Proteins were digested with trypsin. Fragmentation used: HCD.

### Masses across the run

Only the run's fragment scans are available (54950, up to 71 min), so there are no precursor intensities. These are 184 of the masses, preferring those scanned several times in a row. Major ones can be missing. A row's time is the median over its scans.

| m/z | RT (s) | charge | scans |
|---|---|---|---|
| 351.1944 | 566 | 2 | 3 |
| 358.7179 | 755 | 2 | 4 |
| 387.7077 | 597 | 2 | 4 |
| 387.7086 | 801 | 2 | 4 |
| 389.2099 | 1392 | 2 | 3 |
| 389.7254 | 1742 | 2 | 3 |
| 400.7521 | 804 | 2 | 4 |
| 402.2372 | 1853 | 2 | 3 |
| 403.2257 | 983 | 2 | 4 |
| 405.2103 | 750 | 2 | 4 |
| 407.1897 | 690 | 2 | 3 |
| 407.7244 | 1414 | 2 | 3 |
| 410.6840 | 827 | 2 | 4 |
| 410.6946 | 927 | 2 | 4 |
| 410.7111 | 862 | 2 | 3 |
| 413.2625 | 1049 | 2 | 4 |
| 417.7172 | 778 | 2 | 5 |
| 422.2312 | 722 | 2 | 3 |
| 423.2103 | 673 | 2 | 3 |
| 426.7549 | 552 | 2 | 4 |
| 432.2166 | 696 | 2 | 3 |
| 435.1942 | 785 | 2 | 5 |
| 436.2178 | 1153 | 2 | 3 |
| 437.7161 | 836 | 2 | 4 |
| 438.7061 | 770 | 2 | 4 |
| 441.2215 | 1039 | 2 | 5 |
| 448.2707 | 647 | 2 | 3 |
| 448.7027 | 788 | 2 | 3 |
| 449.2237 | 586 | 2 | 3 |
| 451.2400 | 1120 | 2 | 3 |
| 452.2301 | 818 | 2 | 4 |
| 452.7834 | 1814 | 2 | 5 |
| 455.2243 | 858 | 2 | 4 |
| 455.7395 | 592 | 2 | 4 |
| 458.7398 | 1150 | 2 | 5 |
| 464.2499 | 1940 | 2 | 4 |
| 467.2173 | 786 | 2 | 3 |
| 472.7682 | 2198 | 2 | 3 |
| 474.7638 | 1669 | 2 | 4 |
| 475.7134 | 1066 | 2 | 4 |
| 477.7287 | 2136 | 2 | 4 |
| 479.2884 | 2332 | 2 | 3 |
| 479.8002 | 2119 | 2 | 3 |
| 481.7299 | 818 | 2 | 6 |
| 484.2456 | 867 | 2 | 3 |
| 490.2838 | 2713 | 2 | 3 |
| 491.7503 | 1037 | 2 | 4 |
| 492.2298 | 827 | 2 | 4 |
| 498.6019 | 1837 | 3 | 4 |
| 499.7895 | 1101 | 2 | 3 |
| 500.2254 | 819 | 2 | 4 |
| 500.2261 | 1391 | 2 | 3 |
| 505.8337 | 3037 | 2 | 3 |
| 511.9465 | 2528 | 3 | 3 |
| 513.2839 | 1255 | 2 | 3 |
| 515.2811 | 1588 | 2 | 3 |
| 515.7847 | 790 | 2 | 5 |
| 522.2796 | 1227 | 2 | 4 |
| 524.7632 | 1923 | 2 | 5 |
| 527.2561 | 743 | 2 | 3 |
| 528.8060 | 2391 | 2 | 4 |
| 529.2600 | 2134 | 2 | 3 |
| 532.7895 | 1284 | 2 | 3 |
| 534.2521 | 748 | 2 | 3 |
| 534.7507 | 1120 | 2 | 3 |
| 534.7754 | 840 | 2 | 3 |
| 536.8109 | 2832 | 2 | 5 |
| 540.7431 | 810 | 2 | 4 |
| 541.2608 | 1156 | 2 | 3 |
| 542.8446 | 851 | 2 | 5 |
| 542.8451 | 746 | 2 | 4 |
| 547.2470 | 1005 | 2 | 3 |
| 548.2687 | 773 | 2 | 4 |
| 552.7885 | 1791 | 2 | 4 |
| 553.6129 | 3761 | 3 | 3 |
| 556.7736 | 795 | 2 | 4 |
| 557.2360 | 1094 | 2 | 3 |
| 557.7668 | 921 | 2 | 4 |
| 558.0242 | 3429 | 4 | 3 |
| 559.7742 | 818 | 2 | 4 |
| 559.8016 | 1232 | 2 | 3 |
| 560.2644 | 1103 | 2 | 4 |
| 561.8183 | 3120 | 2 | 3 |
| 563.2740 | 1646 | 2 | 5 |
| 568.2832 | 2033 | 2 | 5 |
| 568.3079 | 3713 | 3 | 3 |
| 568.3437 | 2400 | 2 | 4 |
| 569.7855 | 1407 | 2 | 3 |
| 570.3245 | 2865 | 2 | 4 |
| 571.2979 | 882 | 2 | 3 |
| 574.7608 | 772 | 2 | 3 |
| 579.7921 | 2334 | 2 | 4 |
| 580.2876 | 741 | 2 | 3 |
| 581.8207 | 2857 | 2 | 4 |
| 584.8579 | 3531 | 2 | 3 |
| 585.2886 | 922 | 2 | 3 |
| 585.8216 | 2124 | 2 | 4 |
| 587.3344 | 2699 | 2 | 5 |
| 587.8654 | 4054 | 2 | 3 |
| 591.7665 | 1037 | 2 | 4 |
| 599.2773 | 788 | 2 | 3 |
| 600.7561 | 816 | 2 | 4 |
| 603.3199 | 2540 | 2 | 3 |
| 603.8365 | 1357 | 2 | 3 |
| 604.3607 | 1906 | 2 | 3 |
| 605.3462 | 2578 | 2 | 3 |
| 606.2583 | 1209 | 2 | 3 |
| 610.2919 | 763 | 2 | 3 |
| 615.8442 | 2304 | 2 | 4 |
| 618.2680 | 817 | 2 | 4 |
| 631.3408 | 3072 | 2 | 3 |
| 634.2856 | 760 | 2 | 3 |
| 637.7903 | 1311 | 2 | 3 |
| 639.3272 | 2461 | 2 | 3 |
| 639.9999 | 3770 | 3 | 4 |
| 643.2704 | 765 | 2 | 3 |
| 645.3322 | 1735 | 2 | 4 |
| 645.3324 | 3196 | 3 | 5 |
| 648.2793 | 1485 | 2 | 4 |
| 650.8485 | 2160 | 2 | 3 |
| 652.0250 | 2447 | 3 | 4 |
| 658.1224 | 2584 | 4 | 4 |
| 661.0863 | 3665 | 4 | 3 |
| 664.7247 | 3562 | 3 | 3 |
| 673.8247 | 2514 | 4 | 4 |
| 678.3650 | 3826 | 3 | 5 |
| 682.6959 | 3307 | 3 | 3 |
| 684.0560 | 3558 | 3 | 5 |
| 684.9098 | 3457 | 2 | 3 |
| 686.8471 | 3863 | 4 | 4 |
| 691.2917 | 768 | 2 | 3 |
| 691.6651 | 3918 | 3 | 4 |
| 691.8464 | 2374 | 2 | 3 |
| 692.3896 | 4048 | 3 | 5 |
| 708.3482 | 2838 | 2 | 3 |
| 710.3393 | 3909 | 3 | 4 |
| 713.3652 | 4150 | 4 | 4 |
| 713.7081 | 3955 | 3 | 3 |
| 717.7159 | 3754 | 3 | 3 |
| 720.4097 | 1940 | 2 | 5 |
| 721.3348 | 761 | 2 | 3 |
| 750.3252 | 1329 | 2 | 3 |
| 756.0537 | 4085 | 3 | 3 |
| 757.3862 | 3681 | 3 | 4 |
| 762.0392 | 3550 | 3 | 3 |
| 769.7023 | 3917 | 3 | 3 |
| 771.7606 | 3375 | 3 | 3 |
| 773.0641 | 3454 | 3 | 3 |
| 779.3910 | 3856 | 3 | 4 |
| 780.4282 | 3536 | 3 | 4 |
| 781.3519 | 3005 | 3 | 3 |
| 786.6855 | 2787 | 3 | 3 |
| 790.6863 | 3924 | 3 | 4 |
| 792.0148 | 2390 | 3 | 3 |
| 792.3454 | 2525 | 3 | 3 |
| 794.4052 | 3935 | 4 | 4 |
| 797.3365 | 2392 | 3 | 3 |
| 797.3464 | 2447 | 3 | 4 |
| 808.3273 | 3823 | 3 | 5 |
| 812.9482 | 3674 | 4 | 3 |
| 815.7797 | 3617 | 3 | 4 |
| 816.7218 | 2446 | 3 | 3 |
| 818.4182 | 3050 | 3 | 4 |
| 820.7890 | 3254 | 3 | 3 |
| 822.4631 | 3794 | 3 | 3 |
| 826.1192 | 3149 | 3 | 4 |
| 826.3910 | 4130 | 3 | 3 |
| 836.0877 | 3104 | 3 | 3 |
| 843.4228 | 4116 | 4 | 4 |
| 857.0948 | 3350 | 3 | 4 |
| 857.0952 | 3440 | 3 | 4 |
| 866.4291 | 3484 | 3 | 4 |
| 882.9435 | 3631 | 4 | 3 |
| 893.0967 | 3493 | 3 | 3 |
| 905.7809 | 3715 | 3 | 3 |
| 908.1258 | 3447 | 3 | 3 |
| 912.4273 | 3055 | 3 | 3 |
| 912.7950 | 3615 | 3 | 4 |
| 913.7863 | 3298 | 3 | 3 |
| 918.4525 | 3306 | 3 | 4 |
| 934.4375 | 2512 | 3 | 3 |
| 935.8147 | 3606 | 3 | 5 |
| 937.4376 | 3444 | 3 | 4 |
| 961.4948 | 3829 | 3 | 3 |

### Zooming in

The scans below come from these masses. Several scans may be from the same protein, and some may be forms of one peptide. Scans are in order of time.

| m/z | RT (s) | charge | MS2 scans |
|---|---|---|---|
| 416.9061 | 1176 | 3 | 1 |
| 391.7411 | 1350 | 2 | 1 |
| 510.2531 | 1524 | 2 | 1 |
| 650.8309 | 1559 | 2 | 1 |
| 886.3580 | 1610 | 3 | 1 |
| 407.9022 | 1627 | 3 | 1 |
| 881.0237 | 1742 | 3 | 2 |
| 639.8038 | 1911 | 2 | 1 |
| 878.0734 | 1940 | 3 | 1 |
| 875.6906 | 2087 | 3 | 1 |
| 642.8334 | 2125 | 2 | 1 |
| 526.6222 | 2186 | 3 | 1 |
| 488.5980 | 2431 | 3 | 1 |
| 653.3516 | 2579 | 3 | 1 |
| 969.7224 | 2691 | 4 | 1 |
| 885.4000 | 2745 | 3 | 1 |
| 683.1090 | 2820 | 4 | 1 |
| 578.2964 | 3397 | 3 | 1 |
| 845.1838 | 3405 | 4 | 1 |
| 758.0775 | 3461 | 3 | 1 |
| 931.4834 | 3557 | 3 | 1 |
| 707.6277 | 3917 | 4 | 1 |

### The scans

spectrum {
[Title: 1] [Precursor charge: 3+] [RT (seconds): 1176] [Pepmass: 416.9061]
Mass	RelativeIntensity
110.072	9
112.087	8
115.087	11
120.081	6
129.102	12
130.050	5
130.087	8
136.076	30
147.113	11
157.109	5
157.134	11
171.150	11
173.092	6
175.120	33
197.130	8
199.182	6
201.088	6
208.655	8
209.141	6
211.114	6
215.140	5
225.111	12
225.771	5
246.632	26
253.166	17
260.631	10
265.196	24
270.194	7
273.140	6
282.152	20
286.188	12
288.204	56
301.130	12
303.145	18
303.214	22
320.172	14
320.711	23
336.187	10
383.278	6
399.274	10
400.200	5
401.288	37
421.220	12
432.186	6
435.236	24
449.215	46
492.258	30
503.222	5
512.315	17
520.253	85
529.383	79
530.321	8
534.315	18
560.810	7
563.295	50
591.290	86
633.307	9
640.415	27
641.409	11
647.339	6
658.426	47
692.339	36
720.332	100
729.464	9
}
Best hit: YREAAEIIRK
Confidence in the match: secure, 99%
Identified fragments:
mz,ion
147.11,y1
303.21,y2
208.66,y3²⁺
529.38,y4
265.20,y4²⁺
658.43,y5
729.46,y6
320.17,b2
449.22,b3
225.11,b3²⁺
520.25,b4
260.63,b4²⁺
591.29,b5
720.33,b6
129.10,y1-H2O
130.09,y1-NH3
286.19,y2-NH3
399.27,y3-NH3
640.42,y5-H2O
320.71,y5-H2O²⁺
534.32,y9-H2O²⁺
303.15,b2-NH3
432.19,b3-NH3
503.22,b4-NH3
421.22,a3
492.26,a4
563.30,a5
692.34,a6
173.09,internal EA-CO
201.09,internal EA
270.19,internal IR
383.28,internal IIR
112.09,Imm-R-NH3
136.08,Imm-Y

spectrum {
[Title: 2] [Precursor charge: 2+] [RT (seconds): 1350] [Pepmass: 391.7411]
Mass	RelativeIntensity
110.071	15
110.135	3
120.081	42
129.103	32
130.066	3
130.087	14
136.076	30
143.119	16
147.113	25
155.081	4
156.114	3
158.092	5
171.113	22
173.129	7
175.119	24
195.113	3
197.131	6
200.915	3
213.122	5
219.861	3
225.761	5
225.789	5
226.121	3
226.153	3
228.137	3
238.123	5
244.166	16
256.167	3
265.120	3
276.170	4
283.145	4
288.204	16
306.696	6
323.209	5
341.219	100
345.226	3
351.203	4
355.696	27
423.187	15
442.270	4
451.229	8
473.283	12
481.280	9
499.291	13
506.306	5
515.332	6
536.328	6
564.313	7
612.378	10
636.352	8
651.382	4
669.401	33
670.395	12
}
Best hit: IGIGTPPK
Confidence in the match: secure, 99%
Identified fragments:
mz,ion
147.11,y1
244.17,y2
499.29,y5
612.38,y6
306.70,y6²⁺
669.40,y7
171.11,b2
341.22,b4
442.27,b5
129.10,y1-H2O
130.09,y1-NH3
213.12,y4-NH3²⁺
481.28,y5-H2O
651.38,y7-H2O
323.21,b4-H2O
143.12,a2
195.11,internal PP
228.14,internal GIG

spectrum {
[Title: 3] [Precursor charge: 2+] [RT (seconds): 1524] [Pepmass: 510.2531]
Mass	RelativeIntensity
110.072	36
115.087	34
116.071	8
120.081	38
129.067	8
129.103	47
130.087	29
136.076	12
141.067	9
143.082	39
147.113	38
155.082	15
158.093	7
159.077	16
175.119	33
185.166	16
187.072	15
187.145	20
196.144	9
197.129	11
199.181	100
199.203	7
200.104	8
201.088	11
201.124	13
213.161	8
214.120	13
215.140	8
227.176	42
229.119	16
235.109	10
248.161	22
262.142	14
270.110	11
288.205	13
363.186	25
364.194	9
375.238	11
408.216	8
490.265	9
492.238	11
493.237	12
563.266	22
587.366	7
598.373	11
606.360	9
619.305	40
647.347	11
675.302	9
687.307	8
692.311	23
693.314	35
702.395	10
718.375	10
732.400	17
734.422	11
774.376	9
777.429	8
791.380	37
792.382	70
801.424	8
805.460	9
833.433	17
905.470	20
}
Best hit: GETLEDSIR
Confidence in the match: secure, 99%
Identified fragments:
mz,ion
175.12,y1
288.21,y2
375.24,y3
490.27,y4
619.31,y5
732.40,y6
833.43,y7
187.07,b2
158.09,y1-NH3
408.22,y7-H2O²⁺
270.11,b3-H2O
159.08,a2

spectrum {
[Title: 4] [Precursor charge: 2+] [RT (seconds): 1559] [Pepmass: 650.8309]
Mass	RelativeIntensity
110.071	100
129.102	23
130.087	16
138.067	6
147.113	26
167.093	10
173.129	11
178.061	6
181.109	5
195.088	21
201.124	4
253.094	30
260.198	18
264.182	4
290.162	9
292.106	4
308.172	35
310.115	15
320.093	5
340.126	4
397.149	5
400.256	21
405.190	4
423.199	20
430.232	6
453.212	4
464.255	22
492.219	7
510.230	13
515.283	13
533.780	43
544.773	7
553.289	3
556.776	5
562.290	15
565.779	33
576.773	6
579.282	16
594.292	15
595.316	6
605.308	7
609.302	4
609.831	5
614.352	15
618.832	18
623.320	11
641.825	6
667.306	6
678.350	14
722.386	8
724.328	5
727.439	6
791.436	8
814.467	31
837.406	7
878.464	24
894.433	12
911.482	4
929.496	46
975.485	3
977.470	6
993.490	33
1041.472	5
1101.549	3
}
Best hit: LGHDSLVDGM(+15.99)LK
Confidence in the match: secure, 99%
Identified fragments:
mz,ion
147.11,y1
260.20,y2
464.26,y4
579.28,y5
678.35,y6
791.44,y7
878.46,y8
993.49,y9
565.78,y10²⁺
594.29,y11²⁺
308.17,b3
423.20,b4
510.23,b5
623.32,b6
722.39,b7
837.41,b8
894.43,b9
1041.47,b10
129.10,y1-H2O
130.09,y1-NH3
400.26,y4-CH4SO
515.28,y5-CH4SO
614.35,y6-CH4SO
727.44,y7-CH4SO
814.47,y8-CH4SO
929.50,y9-CH4SO
975.49,y9-H2O
533.78,y10-CH4SO²⁺
556.78,y10-H2O²⁺
562.29,y11-CH4SO²⁺
290.16,b3-H2O
405.19,b4-H2O
492.22,b5-H2O
605.31,b6-H2O
977.47,b10-CH4SO
618.83,parent-CH4SO²⁺
641.83,parent-H2O²⁺
167.09,internal GH-CO
173.13,internal SL-CO
195.09,internal GH
201.12,internal SL
253.09,internal HD
310.12,internal GHD
320.09,internal DGM(+15.99)
340.13,internal HDS
397.15,internal GHDS
453.21,internal HDSL
110.07,Imm-H

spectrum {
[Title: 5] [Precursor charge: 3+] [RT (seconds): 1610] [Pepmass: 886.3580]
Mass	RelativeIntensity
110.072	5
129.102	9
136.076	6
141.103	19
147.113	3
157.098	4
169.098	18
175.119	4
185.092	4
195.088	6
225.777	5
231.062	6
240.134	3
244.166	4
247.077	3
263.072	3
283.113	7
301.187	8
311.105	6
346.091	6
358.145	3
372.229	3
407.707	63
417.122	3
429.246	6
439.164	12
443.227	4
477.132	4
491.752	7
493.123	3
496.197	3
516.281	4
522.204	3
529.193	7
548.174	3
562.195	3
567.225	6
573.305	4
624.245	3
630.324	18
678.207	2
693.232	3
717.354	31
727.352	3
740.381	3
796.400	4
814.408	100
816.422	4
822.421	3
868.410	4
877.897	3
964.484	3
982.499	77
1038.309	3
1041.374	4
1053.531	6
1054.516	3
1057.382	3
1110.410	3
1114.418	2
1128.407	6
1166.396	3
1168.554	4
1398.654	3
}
Best hit: M(+15.99)YQGAGGDM(+15.99)GGAMDDDAPAPSGGSGAGPK
Confidence in the match: secure, 98%
Identified fragments:
mz,ion
147.11,y1
244.17,y2
301.19,y3
372.23,y4
429.25,y5
516.28,y6
573.31,y7
630.32,y8
717.35,y9
814.41,y10
407.71,y10²⁺
443.23,y11²⁺
982.50,y12
491.75,y12²⁺
1053.53,y13
1168.55,y14
311.11,b2
439.16,b3
567.23,b5
624.25,b6
1057.38,b11
1128.41,b12
129.10,y1-H2O
796.40,y10-H2O
868.41,y11-NH3
964.48,y12-H2O
1110.41,b12-H2O
283.11,a2
141.10,internal AP-CO
157.10,internal PS-CO
169.10,internal AP
185.09,internal PS
231.06,internal DD
240.13,internal APA
247.08,internal MD
263.07,internal DM(+15.99)
346.09,internal DDD
477.13,internal MDDD
136.08,Imm-Y

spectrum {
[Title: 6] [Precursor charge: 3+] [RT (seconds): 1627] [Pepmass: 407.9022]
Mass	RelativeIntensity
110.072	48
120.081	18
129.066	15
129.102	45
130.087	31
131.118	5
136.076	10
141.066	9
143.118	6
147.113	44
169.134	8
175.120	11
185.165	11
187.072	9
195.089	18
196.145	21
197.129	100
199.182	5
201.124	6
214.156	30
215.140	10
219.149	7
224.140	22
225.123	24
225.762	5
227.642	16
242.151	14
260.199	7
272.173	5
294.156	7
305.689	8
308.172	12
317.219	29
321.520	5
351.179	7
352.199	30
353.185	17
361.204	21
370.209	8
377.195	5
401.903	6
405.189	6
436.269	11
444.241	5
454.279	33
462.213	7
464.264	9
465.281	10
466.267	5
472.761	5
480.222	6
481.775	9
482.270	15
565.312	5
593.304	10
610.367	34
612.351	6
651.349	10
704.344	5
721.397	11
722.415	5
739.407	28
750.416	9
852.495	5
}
Best hit: QLQIEGVHGIK
Confidence in the match: secure, 99%
Identified fragments:
mz,ion
147.11,y1
260.20,y2
317.22,y3
454.28,y4
227.64,y4²⁺
610.37,y6
305.69,y6²⁺
739.41,y7
852.50,y8
242.15,b2
370.21,b3
129.10,y1-H2O
130.09,y1-NH3
436.27,y4-H2O
721.40,y7-H2O
361.20,y7-H2O²⁺
481.78,y9-H2O²⁺
482.27,y9-NH3²⁺
224.14,b2-H2O
225.12,b2-NH3
352.20,b3-H2O
353.19,b3-NH3
465.28,b4-H2O
466.27,b4-NH3
651.35,b6-H2O
750.42,b7-H2O
444.24,b8-H2O²⁺
214.16,a2
401.90,parent-H2O³⁺
187.07,internal EG
195.09,internal HG
294.16,internal GVH
308.17,internal HGI
351.18,internal GVHG
110.07,Imm-H

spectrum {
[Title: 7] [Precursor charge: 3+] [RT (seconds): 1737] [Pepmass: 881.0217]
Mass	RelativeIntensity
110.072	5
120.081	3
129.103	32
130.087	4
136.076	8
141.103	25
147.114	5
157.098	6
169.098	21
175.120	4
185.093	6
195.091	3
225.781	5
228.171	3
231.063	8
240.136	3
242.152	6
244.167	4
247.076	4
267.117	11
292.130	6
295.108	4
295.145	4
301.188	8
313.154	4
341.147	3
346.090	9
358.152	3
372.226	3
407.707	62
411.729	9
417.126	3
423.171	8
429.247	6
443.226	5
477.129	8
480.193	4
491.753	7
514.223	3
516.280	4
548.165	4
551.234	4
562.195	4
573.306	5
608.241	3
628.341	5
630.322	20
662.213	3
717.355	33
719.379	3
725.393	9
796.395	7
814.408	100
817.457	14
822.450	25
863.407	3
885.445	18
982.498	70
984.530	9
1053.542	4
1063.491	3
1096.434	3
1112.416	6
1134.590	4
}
Against scan 5, this peptide measures about 16.01 Da lighter. Recurring here: scan 5's y8, y9, y10, y10²⁺, y11²⁺, y12, y12²⁺ and y13. Shifted by that mass: scan 5's b12 to 1112.42.
Best hit: MYQGAGGDM(+15.99)GGAMDDDAPAPSGGSGAGPK
Confidence in the match: favoured, 80%
Could also be: MYQGAGGDMGGAM(+15.99)DDDAPAPSGGSGAGPK [outside chance, 20%]
Identified fragments for the leading candidate:
mz,ion
147.11,y1
244.17,y2
301.19,y3
372.23,y4
429.25,y5
516.28,y6
573.31,y7
630.32,y8
717.36,y9
814.41,y10
407.71,y10²⁺
885.45,y11
443.23,y11²⁺
982.50,y12
491.75,y12²⁺
1053.54,y13
423.17,b3
480.19,b4
551.23,b5
1112.42,b12
129.10,y1-H2O
130.09,y1-NH3
796.40,y10-H2O
267.12,a2
141.10,internal AP-CO
157.10,internal PS-CO
169.10,internal AP
185.09,internal PS
231.06,internal DD
240.14,internal APA
247.08,internal MD
292.13,internal YQ
313.15,internal APSG
346.09,internal DDD
417.13,internal DDDA
477.13,internal MDDD
136.08,Imm-Y

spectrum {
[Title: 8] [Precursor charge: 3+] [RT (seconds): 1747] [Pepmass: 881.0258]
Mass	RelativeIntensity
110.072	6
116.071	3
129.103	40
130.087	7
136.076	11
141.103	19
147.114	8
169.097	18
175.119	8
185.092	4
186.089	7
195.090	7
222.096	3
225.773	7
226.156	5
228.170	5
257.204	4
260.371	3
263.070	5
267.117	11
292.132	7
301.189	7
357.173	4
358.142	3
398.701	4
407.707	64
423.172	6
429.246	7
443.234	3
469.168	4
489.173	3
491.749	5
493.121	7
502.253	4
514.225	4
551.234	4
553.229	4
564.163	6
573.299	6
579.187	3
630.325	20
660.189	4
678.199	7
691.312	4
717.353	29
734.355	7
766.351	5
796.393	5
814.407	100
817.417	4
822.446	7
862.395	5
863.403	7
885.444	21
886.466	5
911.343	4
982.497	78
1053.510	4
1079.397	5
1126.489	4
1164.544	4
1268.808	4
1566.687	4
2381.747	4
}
Against scan 5, the neutral mass is about 16.00 Da lighter. Shared peaks include that scan's y5, y7, y8, y9, y10, y10²⁺, y12 and y12²⁺. Moved by the same mass: scan 5's b3 to 423.17, b5 to 551.23.
Best hit: MYQGAGGDMGGAM(+15.99)DDDAPAPSGGSGAGPK
Confidence in the match: probable, 90%
Identified fragments:
mz,ion
147.11,y1
301.19,y3
429.25,y5
573.30,y7
630.33,y8
717.35,y9
814.41,y10
407.71,y10²⁺
885.44,y11
982.50,y12
491.75,y12²⁺
423.17,b3
551.23,b5
911.34,b9
129.10,y1-H2O
130.09,y1-NH3
226.16,y2-H2O
796.39,y10-H2O
398.70,y10-H2O²⁺
1079.40,b12-NH3
267.12,a2
141.10,internal AP-CO
169.10,internal AP
185.09,internal PS
186.09,internal QG
263.07,internal M(+15.99)D
292.13,internal YQ
493.12,internal M(+15.99)DDD
136.08,Imm-Y

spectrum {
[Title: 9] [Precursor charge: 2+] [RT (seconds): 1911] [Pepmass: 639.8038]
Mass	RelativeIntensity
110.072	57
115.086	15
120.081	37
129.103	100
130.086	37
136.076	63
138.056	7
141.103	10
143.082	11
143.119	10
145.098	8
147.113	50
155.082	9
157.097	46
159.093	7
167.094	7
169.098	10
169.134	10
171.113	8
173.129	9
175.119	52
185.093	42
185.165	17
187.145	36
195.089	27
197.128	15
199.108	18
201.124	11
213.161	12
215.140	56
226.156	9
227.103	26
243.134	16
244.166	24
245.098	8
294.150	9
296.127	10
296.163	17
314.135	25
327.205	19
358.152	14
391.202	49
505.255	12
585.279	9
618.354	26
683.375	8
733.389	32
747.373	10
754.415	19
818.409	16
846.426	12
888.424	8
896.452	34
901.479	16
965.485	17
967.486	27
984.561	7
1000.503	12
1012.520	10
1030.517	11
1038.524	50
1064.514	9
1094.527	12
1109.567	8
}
Best hit: SPEFAEINPM(+15.99)K
Confidence in the match: secure, 99%
Identified fragments:
mz,ion
147.11,y1
294.15,y2
391.20,y3
747.37,y6
818.41,y7
965.49,y8
1094.53,y9
185.09,b2
314.14,b3
129.10,y1-H2O
130.09,y1-NH3
327.21,y3-CH4SO
683.38,y6-CH4SO
754.42,y7-CH4SO
901.48,y8-CH4SO
1030.52,y9-CH4SO
296.13,b3-H2O
157.10,a2
120.08,Imm-F

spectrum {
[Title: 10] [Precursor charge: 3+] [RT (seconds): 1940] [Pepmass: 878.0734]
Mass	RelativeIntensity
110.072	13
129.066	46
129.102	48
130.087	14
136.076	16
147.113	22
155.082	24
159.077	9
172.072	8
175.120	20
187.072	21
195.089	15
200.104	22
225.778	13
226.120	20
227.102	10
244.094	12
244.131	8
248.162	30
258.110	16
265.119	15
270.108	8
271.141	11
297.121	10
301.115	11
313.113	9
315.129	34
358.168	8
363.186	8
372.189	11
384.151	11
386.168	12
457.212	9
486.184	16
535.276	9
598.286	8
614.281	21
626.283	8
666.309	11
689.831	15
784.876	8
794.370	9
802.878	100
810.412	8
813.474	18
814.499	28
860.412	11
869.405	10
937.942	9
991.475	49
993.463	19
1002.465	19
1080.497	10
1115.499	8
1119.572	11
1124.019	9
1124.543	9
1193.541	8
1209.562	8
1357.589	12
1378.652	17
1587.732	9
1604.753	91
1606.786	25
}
Best hit: GAADASGVENGVPESGDKPVEMATDTK
Confidence in the match: secure, 99%
Identified fragments:
mz,ion
147.11,y1
248.16,y2
363.19,y3
535.28,y5
666.31,y6
991.48,y9
1119.57,y10
1378.65,y13
689.83,y13²⁺
1604.75,y15
802.88,y15²⁺
937.94,y18²⁺
1002.47,y19²⁺
1080.50,y21²⁺
1124.02,y22²⁺
129.07,b2
200.10,b3
315.13,b4
386.17,b5
129.10,y1-H2O
130.09,y1-NH3
1587.73,y15-NH3
794.37,y15-NH3²⁺
993.46,y19-H2O²⁺
1115.50,y22-NH3²⁺
297.12,b4-H2O
159.08,internal AS
172.07,internal NG
187.07,internal AD
227.10,internal PE
244.09,internal EN
244.13,internal DK
258.11,internal AAD
271.14,internal NGV
301.12,internal ENG
457.21,internal PVEM
486.18,internal PESGD
614.28,internal PESGDK

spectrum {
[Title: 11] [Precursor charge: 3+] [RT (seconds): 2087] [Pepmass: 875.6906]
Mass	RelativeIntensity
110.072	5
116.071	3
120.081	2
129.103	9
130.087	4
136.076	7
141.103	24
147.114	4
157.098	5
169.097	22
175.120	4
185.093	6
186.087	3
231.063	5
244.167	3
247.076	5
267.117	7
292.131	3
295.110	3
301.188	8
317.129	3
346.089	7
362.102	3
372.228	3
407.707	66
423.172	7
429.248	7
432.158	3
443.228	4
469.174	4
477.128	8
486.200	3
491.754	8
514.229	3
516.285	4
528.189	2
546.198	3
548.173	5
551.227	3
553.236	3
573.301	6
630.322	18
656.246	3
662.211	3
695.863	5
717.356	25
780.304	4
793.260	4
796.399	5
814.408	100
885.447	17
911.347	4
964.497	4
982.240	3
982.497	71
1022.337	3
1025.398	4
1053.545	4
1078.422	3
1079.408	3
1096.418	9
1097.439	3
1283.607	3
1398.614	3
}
Compared with scan 8, this peptide measures about 16.01 Da lighter. Recurring here: scan 8's y7, y8, y9, y10, y10²⁺, y11, y12 and y12²⁺.
Best hit: MYQGAGGDMGGAMDDDAPAPSGGSGAGPK
Confidence in the match: secure, 99%
Identified fragments:
mz,ion
147.11,y1
244.17,y2
301.19,y3
372.23,y4
429.25,y5
516.29,y6
573.30,y7
630.32,y8
717.36,y9
814.41,y10
407.71,y10²⁺
885.45,y11
443.23,y11²⁺
982.50,y12
491.75,y12²⁺
1053.55,y13
1283.61,y15
1398.61,y16
295.11,b2
423.17,b3
551.23,b5
780.30,b8
911.35,b9
1025.40,b11
1096.42,b12
129.10,y1-H2O
130.09,y1-NH3
796.40,y10-H2O
964.50,y12-H2O
1078.42,b12-H2O
1079.41,b12-NH3
267.12,a2
141.10,internal AP-CO
157.10,internal PS-CO
169.10,internal AP
185.09,internal PS
186.09,internal QG
231.06,internal DD
247.08,internal DM
292.13,internal YQ
317.13,internal MGGA
346.09,internal DDD
362.10,internal MDD
477.13,internal MDDD
136.08,Imm-Y

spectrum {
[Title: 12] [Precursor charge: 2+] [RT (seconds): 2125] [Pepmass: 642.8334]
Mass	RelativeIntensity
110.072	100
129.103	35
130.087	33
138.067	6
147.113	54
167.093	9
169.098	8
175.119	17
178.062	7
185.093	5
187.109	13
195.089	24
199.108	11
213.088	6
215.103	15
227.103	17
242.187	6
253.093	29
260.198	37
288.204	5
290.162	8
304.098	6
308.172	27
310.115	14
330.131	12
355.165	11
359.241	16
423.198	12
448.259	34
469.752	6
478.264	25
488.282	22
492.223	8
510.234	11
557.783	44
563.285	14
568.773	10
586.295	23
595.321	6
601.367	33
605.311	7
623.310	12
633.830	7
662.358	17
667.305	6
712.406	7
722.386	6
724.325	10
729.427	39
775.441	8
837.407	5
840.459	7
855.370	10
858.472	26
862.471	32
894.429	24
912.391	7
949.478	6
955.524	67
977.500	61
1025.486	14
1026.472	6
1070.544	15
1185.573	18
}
Compared with scan 4, this peptide measures about 16.00 Da lighter. Shared peaks include scan 4's b4, b5, b6, b7, b8, b9, y1 and y2. Moved by the same mass: scan 4's b10 to 1025.49, y4 to 448.26, y5 to 563.29, y6 to 662.36, y7 to 775.44.
Best hit: LGHDSLVDGMLK
Confidence in the match: secure, 99%
Identified fragments:
mz,ion
147.11,y1
260.20,y2
448.26,y4
563.29,y5
662.36,y6
775.44,y7
862.47,y8
977.50,y9
557.78,y10²⁺
586.30,y11²⁺
308.17,b3
423.20,b4
510.23,b5
623.31,b6
722.39,b7
837.41,b8
894.43,b9
1025.49,b10
129.10,y1-H2O
130.09,y1-NH3
242.19,y2-H2O
290.16,b3-H2O
492.22,b5-H2O
605.31,b6-H2O
595.32,a6
633.83,parent-H2O²⁺
167.09,internal GH-CO
187.11,internal VD-CO
195.09,internal GH
215.10,internal VD
253.09,internal HD
304.10,internal DGM
310.12,internal GHD
110.07,Imm-H

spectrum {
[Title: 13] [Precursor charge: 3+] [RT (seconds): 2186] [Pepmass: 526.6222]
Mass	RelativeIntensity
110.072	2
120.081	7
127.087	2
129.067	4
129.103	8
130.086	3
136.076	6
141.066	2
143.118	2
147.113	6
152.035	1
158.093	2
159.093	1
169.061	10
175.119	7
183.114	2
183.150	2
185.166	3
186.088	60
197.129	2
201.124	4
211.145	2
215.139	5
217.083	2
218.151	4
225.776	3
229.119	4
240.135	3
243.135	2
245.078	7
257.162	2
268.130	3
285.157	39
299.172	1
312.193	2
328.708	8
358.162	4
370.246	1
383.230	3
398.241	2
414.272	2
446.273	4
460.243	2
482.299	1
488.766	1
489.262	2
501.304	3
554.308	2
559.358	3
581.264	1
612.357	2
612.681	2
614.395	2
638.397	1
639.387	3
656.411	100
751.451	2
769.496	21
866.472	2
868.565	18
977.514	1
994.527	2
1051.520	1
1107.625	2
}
Best hit: IDEIIQDHISPVAK
Confidence in the match: probable, 90%
Identified fragments:
mz,ion
147.11,y1
218.15,y2
414.27,y4
501.30,y5
614.40,y6
751.45,y7
866.47,y8
994.53,y9
1107.63,y10
554.31,y10²⁺
229.12,b2
358.16,b3
129.10,y1-H2O
130.09,y1-NH3
977.51,y9-NH3
488.77,y9-H2O²⁺
489.26,y9-NH3²⁺
201.12,a2
110.07,Imm-H

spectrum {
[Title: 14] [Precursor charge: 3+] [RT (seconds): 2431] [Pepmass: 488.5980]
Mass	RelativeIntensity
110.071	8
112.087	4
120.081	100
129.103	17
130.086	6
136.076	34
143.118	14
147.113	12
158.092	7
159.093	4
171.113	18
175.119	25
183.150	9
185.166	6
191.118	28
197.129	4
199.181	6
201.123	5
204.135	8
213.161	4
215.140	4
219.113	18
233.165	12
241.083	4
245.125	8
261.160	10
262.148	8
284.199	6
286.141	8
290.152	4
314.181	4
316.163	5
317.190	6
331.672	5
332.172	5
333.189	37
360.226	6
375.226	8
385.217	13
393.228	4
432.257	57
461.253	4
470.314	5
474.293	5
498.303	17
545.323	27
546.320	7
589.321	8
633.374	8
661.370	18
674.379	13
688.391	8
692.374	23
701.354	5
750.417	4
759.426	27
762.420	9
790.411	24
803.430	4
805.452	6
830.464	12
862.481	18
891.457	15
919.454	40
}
Best hit: IRDLYEQ(+0.98)IVASR
Confidence in the match: secure, 99%
Identified fragments:
mz,ion
175.12,y1
262.15,y2
333.19,y3
432.26,y4
674.38,y6
803.43,y7
385.22,b3
498.30,b4
661.37,b5
790.41,b6
919.45,b7
158.09,y1-NH3
245.13,y2-NH3
316.16,y3-NH3
633.37,a5
762.42,a6
891.46,a7
284.20,internal IVA
112.09,Imm-R-NH3
136.08,Imm-Y

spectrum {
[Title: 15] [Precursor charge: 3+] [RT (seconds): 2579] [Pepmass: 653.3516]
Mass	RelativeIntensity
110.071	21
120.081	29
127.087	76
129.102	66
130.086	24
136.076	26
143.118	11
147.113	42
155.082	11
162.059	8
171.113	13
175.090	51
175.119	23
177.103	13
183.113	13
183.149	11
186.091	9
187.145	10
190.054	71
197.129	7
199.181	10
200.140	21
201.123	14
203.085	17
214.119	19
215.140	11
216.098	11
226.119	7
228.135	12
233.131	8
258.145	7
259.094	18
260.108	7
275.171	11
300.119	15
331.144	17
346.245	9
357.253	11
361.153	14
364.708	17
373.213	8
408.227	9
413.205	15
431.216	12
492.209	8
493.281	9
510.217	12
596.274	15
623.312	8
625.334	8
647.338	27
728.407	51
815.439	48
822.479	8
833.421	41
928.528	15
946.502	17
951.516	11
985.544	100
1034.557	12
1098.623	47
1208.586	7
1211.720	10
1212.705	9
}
Best hit: AMQVDTTLIGLSPQEAKR
Confidence in the match: secure, 99%
Identified fragments:
mz,ion
175.12,y1
728.41,y6
364.71,y6²⁺
815.44,y7
408.23,y7²⁺
928.53,y8
985.54,y9
493.28,y9²⁺
1098.62,y10
1211.72,y11
203.09,b2
331.14,b3
175.09,a2
647.34,parent-H2O³⁺
258.15,internal GLS
431.22,internal DTTL

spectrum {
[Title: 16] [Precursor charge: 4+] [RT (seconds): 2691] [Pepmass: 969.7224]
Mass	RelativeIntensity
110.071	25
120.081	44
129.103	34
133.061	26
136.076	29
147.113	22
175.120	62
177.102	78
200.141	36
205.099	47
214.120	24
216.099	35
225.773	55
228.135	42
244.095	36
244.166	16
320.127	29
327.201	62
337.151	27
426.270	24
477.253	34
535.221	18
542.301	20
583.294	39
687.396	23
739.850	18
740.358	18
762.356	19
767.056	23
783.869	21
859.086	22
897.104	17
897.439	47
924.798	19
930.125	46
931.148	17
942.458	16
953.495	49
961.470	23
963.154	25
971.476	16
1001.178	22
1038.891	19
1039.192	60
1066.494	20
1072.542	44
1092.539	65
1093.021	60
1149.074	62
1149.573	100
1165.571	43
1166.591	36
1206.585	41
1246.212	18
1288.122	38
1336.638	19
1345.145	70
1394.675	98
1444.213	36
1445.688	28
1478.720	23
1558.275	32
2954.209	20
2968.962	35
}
Best hit: GFDQSQVNLVVNYDLPVRHESPSEPDHEVYLHR
Confidence in the match: secure, 99%
Identified fragments:
mz,ion
175.12,y1
687.40,y5
953.50,y7
477.25,y7²⁺
1165.57,y9
583.29,y9²⁺
1478.72,y12
739.85,y12²⁺
1092.54,y18²⁺
1149.07,y19²⁺
1206.59,y20²⁺
1288.12,y21²⁺
859.09,y21³⁺
1345.15,y22²⁺
897.10,y22³⁺
1394.68,y23²⁺
930.13,y23³⁺
1444.21,y24²⁺
963.15,y24³⁺
205.10,b2
320.13,b3
535.22,b5
762.36,b7
1336.64,y22-NH3²⁺
971.48,b9-H2O
177.10,a2
200.14,internal QV-CO
214.12,internal VN
216.10,internal QS
228.14,internal QV
244.10,internal DQ
426.27,internal VNLV
110.07,Imm-H
120.08,Imm-F
136.08,Imm-Y
740.36,y12²⁺+i
897.44,y22³⁺+i
1149.57,y19²⁺+i

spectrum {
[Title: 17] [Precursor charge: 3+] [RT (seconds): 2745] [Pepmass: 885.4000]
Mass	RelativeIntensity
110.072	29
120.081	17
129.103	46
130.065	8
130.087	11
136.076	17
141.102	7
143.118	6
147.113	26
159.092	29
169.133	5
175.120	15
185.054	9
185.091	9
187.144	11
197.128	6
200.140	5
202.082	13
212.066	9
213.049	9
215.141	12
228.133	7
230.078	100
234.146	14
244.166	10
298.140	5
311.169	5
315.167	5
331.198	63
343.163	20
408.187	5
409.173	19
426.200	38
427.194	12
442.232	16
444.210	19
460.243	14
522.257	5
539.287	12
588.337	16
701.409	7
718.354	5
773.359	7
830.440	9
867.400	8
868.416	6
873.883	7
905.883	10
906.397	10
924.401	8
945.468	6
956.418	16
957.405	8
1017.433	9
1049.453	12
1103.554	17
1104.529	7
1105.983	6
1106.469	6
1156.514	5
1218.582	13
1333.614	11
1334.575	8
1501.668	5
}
Best hit: DNLTLWTSDM(+15.99)QDDGTDEIKEPSK
Confidence in the match: secure, 99%
Identified fragments:
mz,ion
147.11,y1
234.15,y2
331.20,y3
460.24,y4
588.34,y5
1103.55,y10
1218.58,y11
1333.61,y12
905.88,y16²⁺
956.42,y17²⁺
1049.45,y18²⁺
1156.51,y20²⁺
230.08,b2
343.16,b3
444.21,b4
129.10,y1-H2O
130.09,y1-NH3
442.23,y4-H2O
873.88,y16-CH4SO²⁺
212.07,b2-H2O
213.05,b2-NH3
426.20,b4-H2O
539.29,b5-H2O
202.08,a2
315.17,a3
185.09,internal PS
187.14,internal LT-CO
197.13,internal LT-H2O
200.14,internal NL-CO
215.14,internal LT
228.13,internal NL
159.09,Imm-W

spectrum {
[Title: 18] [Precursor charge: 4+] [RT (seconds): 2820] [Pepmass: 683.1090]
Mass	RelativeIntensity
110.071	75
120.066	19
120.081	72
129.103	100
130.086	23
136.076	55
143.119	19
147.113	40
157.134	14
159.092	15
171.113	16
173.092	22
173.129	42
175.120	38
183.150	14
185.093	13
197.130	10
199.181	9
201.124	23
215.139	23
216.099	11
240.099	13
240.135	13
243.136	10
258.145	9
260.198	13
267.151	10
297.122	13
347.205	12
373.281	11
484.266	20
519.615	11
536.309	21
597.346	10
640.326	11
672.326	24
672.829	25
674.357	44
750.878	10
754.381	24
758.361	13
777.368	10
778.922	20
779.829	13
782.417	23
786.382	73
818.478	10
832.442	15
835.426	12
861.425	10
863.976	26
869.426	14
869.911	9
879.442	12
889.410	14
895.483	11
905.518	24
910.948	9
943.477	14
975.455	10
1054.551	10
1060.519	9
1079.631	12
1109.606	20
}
Best hit: KEIEEEMLGLGPDHAAILGQLHATR picked at isotope +1
Confidence in the match: probable, 90%
Identified fragments:
mz,ion
175.12,y1
347.21,y3
484.27,y4
597.35,y5
782.42,y7
1079.63,y10
778.92,y15²⁺
519.62,y15³⁺
863.98,y17²⁺
258.15,b2
758.36,b6
889.41,b7
240.14,b2-H2O
110.07,Imm-H

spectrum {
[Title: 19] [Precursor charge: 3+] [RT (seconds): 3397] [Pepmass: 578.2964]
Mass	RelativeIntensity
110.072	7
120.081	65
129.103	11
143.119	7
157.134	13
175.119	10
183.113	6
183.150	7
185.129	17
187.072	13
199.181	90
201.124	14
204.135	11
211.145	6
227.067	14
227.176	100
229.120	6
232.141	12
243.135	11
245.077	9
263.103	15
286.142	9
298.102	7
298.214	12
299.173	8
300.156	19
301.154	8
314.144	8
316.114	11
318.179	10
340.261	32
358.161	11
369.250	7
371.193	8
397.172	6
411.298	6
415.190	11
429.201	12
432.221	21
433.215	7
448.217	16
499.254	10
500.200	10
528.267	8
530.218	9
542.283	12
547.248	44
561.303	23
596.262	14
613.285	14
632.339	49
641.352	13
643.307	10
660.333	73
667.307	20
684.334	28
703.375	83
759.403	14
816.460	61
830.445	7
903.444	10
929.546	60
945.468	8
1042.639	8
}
Best hit: ILEGEVFDAVLDNNGK
Confidence in the match: secure, 99%
Identified fragments:
mz,ion
204.14,y2
318.18,y3
432.22,y4
547.25,y5
660.33,y6
759.40,y7
830.45,y8
945.47,y9
227.18,b2
542.28,b5
641.35,b6
903.44,b8
129.10,y1-H2O
301.15,y3-NH3
530.22,y5-NH3
643.31,y6-NH3
199.18,a2
187.07,internal EG
201.12,internal EV-CO
229.12,internal EV
243.14,internal LE
263.10,internal FD
286.14,internal GEV
298.10,internal EGE-H2O
300.16,internal LEG
316.11,internal EGE
429.20,internal LEGE
120.08,Imm-F
Likely interfering peptide: ILLLAALSEGR, charge 2, m/z 578.36; its peaks: y1 175.12, y2 232.14, b3 340.26, y4 448.22, y5 561.30, y6 632.34, y7 703.38, y8 816.46, y9 929.55

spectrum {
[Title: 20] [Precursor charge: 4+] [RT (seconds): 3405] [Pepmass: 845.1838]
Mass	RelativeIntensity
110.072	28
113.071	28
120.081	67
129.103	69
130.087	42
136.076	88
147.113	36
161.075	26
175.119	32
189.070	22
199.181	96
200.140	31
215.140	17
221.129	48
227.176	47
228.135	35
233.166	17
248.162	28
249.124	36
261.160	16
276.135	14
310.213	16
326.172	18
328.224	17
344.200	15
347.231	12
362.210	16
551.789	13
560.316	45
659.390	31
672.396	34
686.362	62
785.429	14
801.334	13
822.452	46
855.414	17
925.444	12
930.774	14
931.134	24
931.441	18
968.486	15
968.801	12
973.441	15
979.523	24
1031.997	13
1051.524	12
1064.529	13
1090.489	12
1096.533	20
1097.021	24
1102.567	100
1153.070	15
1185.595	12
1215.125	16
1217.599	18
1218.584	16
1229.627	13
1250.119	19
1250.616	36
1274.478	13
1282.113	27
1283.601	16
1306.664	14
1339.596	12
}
Best hit: ILTFLNIEEIEEVERDM(+15.99)GKPGYVPNTAQR
Confidence in the match: probable, 90%
Identified fragments:
mz,ion
175.12,y1
686.36,y6
785.43,y7
1102.57,y10
551.79,y10²⁺
1032.00,y18²⁺
1096.53,y19²⁺
1153.07,y20²⁺
1217.60,y21²⁺
1282.11,y22²⁺
227.18,b2
328.22,b3
968.49,b25³⁺
1064.53,y19-CH4SO²⁺
1185.60,y21-CH4SO²⁺
1250.12,y22-CH4SO²⁺
310.21,b3-H2O
199.18,a2
344.20,internal LTF-H2O
362.21,internal LTF
120.08,Imm-F
136.08,Imm-Y
1250.62,y22-CH4SO²⁺+i

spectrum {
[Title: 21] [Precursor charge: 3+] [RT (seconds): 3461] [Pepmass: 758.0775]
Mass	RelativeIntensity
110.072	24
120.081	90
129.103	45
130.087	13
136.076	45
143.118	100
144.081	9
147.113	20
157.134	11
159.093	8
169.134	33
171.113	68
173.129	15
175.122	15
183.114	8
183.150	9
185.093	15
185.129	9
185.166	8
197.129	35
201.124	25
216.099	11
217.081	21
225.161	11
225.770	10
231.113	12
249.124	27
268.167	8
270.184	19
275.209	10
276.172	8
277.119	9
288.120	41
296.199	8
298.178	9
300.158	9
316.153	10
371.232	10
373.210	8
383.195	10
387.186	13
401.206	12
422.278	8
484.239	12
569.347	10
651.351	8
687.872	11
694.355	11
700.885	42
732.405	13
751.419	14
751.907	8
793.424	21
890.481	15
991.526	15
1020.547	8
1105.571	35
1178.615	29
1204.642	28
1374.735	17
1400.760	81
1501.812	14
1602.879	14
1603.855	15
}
Best hit: GIVTDAITTPVVNTSAYFFKK
Confidence in the match: secure, 99%
Identified fragments:
mz,ion
147.11,y1
275.21,y2
422.28,y3
569.35,y4
732.41,y5
890.48,y7
991.53,y8
1105.57,y9
1204.64,y10
1400.76,y12
700.89,y12²⁺
1501.81,y13
171.11,b2
270.18,b3
371.23,b4
129.10,y1-H2O
130.09,y1-NH3
793.42,y14-NH3²⁺
143.12,a2
157.13,internal AI-CO
169.13,internal PV-CO
173.13,internal VT-CO
183.11,internal VT-H2O
185.13,internal AI
197.13,internal PV
201.12,internal VT
216.10,internal NT
217.08,internal TD
276.17,internal FK
288.12,internal TDA
296.20,internal PVV
298.18,internal TPV
300.16,internal DAI
316.15,internal VTD
387.19,internal VTDA
401.21,internal TDAI
120.08,Imm-F
136.08,Imm-Y
Likely interfering peptide: EFFSQFNPVSANIVFEDRK, charge 3, m/z 758.71; its peaks: b2 277.12, y5 694.36, y8 1020.55, y10 1178.62, y12 1374.74

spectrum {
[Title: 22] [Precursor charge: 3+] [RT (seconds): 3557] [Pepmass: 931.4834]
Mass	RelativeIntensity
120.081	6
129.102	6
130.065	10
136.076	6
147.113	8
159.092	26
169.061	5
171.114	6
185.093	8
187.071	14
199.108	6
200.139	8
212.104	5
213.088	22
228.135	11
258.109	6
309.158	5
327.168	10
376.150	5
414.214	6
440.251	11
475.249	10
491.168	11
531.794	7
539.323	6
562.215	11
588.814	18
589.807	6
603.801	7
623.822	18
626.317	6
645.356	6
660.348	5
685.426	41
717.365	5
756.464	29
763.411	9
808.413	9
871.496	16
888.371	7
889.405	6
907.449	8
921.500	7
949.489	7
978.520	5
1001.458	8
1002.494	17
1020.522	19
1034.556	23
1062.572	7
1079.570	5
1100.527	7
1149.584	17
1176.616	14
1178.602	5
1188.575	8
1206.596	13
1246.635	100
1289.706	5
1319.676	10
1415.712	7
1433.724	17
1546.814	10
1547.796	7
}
Best hit: EGAPTAVSHGLWLNIPDYDAPTQLVK
Confidence in the match: probable, 85%
Identified fragments:
mz,ion
147.11,y1
685.43,y6
756.46,y7
871.50,y8
1034.56,y9
1149.58,y10
1246.64,y11
623.82,y11²⁺
187.07,b2
258.11,b3
626.32,b7
1020.52,b11
1206.60,b12
603.80,b12²⁺
1319.68,b13
660.35,b13²⁺
1433.72,b14
717.37,b14²⁺
1546.81,b15
129.10,y1-H2O
169.06,b2-H2O
1188.58,b12-H2O
1415.71,b14-H2O
1178.60,a12
171.11,internal AV
185.09,internal PD-CO
199.11,internal PT
200.14,internal LN-CO
213.09,internal PD
228.14,internal LN
309.16,internal PTQ-H2O
327.17,internal PTQ
376.15,internal PDY
414.21,internal WLN
440.25,internal PTQL
539.32,internal PTQLV
562.22,internal PDYDA
136.08,Imm-Y
159.09,Imm-W

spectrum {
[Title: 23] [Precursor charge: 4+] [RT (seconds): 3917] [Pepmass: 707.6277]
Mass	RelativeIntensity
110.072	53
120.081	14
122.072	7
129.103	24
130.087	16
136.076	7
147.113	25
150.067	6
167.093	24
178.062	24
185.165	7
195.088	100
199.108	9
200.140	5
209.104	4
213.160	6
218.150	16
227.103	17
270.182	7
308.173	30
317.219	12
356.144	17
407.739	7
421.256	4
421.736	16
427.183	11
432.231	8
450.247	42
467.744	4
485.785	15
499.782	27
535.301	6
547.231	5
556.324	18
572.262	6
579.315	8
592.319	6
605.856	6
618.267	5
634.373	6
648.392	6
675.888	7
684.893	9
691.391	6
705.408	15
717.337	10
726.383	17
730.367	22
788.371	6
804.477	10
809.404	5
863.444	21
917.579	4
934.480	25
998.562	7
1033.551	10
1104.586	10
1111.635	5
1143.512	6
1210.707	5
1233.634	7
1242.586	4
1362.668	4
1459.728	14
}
Best hit: GHILNLGHGVLVGTPEEAVAHFFDVAK
Confidence in the match: secure, 99%
Identified fragments:
mz,ion
147.11,y1
218.15,y2
317.22,y3
579.32,y5
726.38,y6
863.44,y7
934.48,y8
467.74,y8²⁺
1033.55,y9
1104.59,y10
1233.63,y11
1362.67,y12
1459.73,y13
730.37,y13²⁺
809.40,y15²⁺
195.09,b2
308.17,b3
421.26,b4
535.30,b5
705.41,b7
421.74,b8²⁺
450.25,b9²⁺
998.56,b10
499.78,b10²⁺
1111.64,b11
556.32,b11²⁺
1210.71,b12
605.86,b12²⁺
634.37,b13²⁺
684.89,b14²⁺
129.10,y1-H2O
130.09,y1-NH3
200.14,y2-H2O
675.89,b14-H2O²⁺
167.09,a2
185.17,internal VL-CO
199.11,internal TP
209.10,internal AH
213.16,internal VL
227.10,internal PE
270.18,internal GVL
356.14,internal PEE
427.18,internal PEEA
547.23,internal HFFD
110.07,Imm-H
120.08,Imm-F

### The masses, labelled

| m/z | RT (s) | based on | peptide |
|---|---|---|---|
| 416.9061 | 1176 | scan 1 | YREAAEIIRK |
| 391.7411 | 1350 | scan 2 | IGIGTPPK |
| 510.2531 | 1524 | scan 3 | GETLEDSIR |
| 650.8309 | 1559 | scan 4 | LGHDSLVDGM(+15.99)LK |
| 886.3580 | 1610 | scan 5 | M(+15.99)YQGAGGDM(+15.99)GGAMDDDAPAPSGGSGAGPK |
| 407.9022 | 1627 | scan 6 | QLQIEGVHGIK |
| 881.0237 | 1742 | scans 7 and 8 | MYQGAGGDMGGAM(+15.99)DDDAPAPSGGSGAGPK |
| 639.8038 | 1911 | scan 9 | SPEFAEINPM(+15.99)K |
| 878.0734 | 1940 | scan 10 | GAADASGVENGVPESGDKPVEMATDTK |
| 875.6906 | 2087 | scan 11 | MYQGAGGDMGGAMDDDAPAPSGGSGAGPK |
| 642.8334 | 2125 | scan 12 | LGHDSLVDGMLK |
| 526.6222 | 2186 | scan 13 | IDEIIQDHISPVAK |
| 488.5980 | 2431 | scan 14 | IRDLYEQ(+0.98)IVASR |
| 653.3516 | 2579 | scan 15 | AMQVDTTLIGLSPQEAKR |
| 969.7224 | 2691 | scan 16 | GFDQSQVNLVVNYDLPVRHESPSEPDHEVYLHR |
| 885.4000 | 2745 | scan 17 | DNLTLWTSDM(+15.99)QDDGTDEIKEPSK |
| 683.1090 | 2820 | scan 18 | KEIEEEMLGLGPDHAAILGQLHATR picked at isotope +1 |
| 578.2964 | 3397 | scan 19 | ILEGEVFDAVLDNNGK |
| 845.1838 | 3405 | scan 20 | ILTFLNIEEIEEVERDM(+15.99)GKPGYVPNTAQR |
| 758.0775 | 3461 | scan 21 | GIVTDAITTPVVNTSAYFFKK |
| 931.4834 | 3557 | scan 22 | EGAPTAVSHGLWLNIPDYDAPTQLVK |
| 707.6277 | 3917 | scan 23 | GHILNLGHGVLVGTPEEAVAHFFDVAK |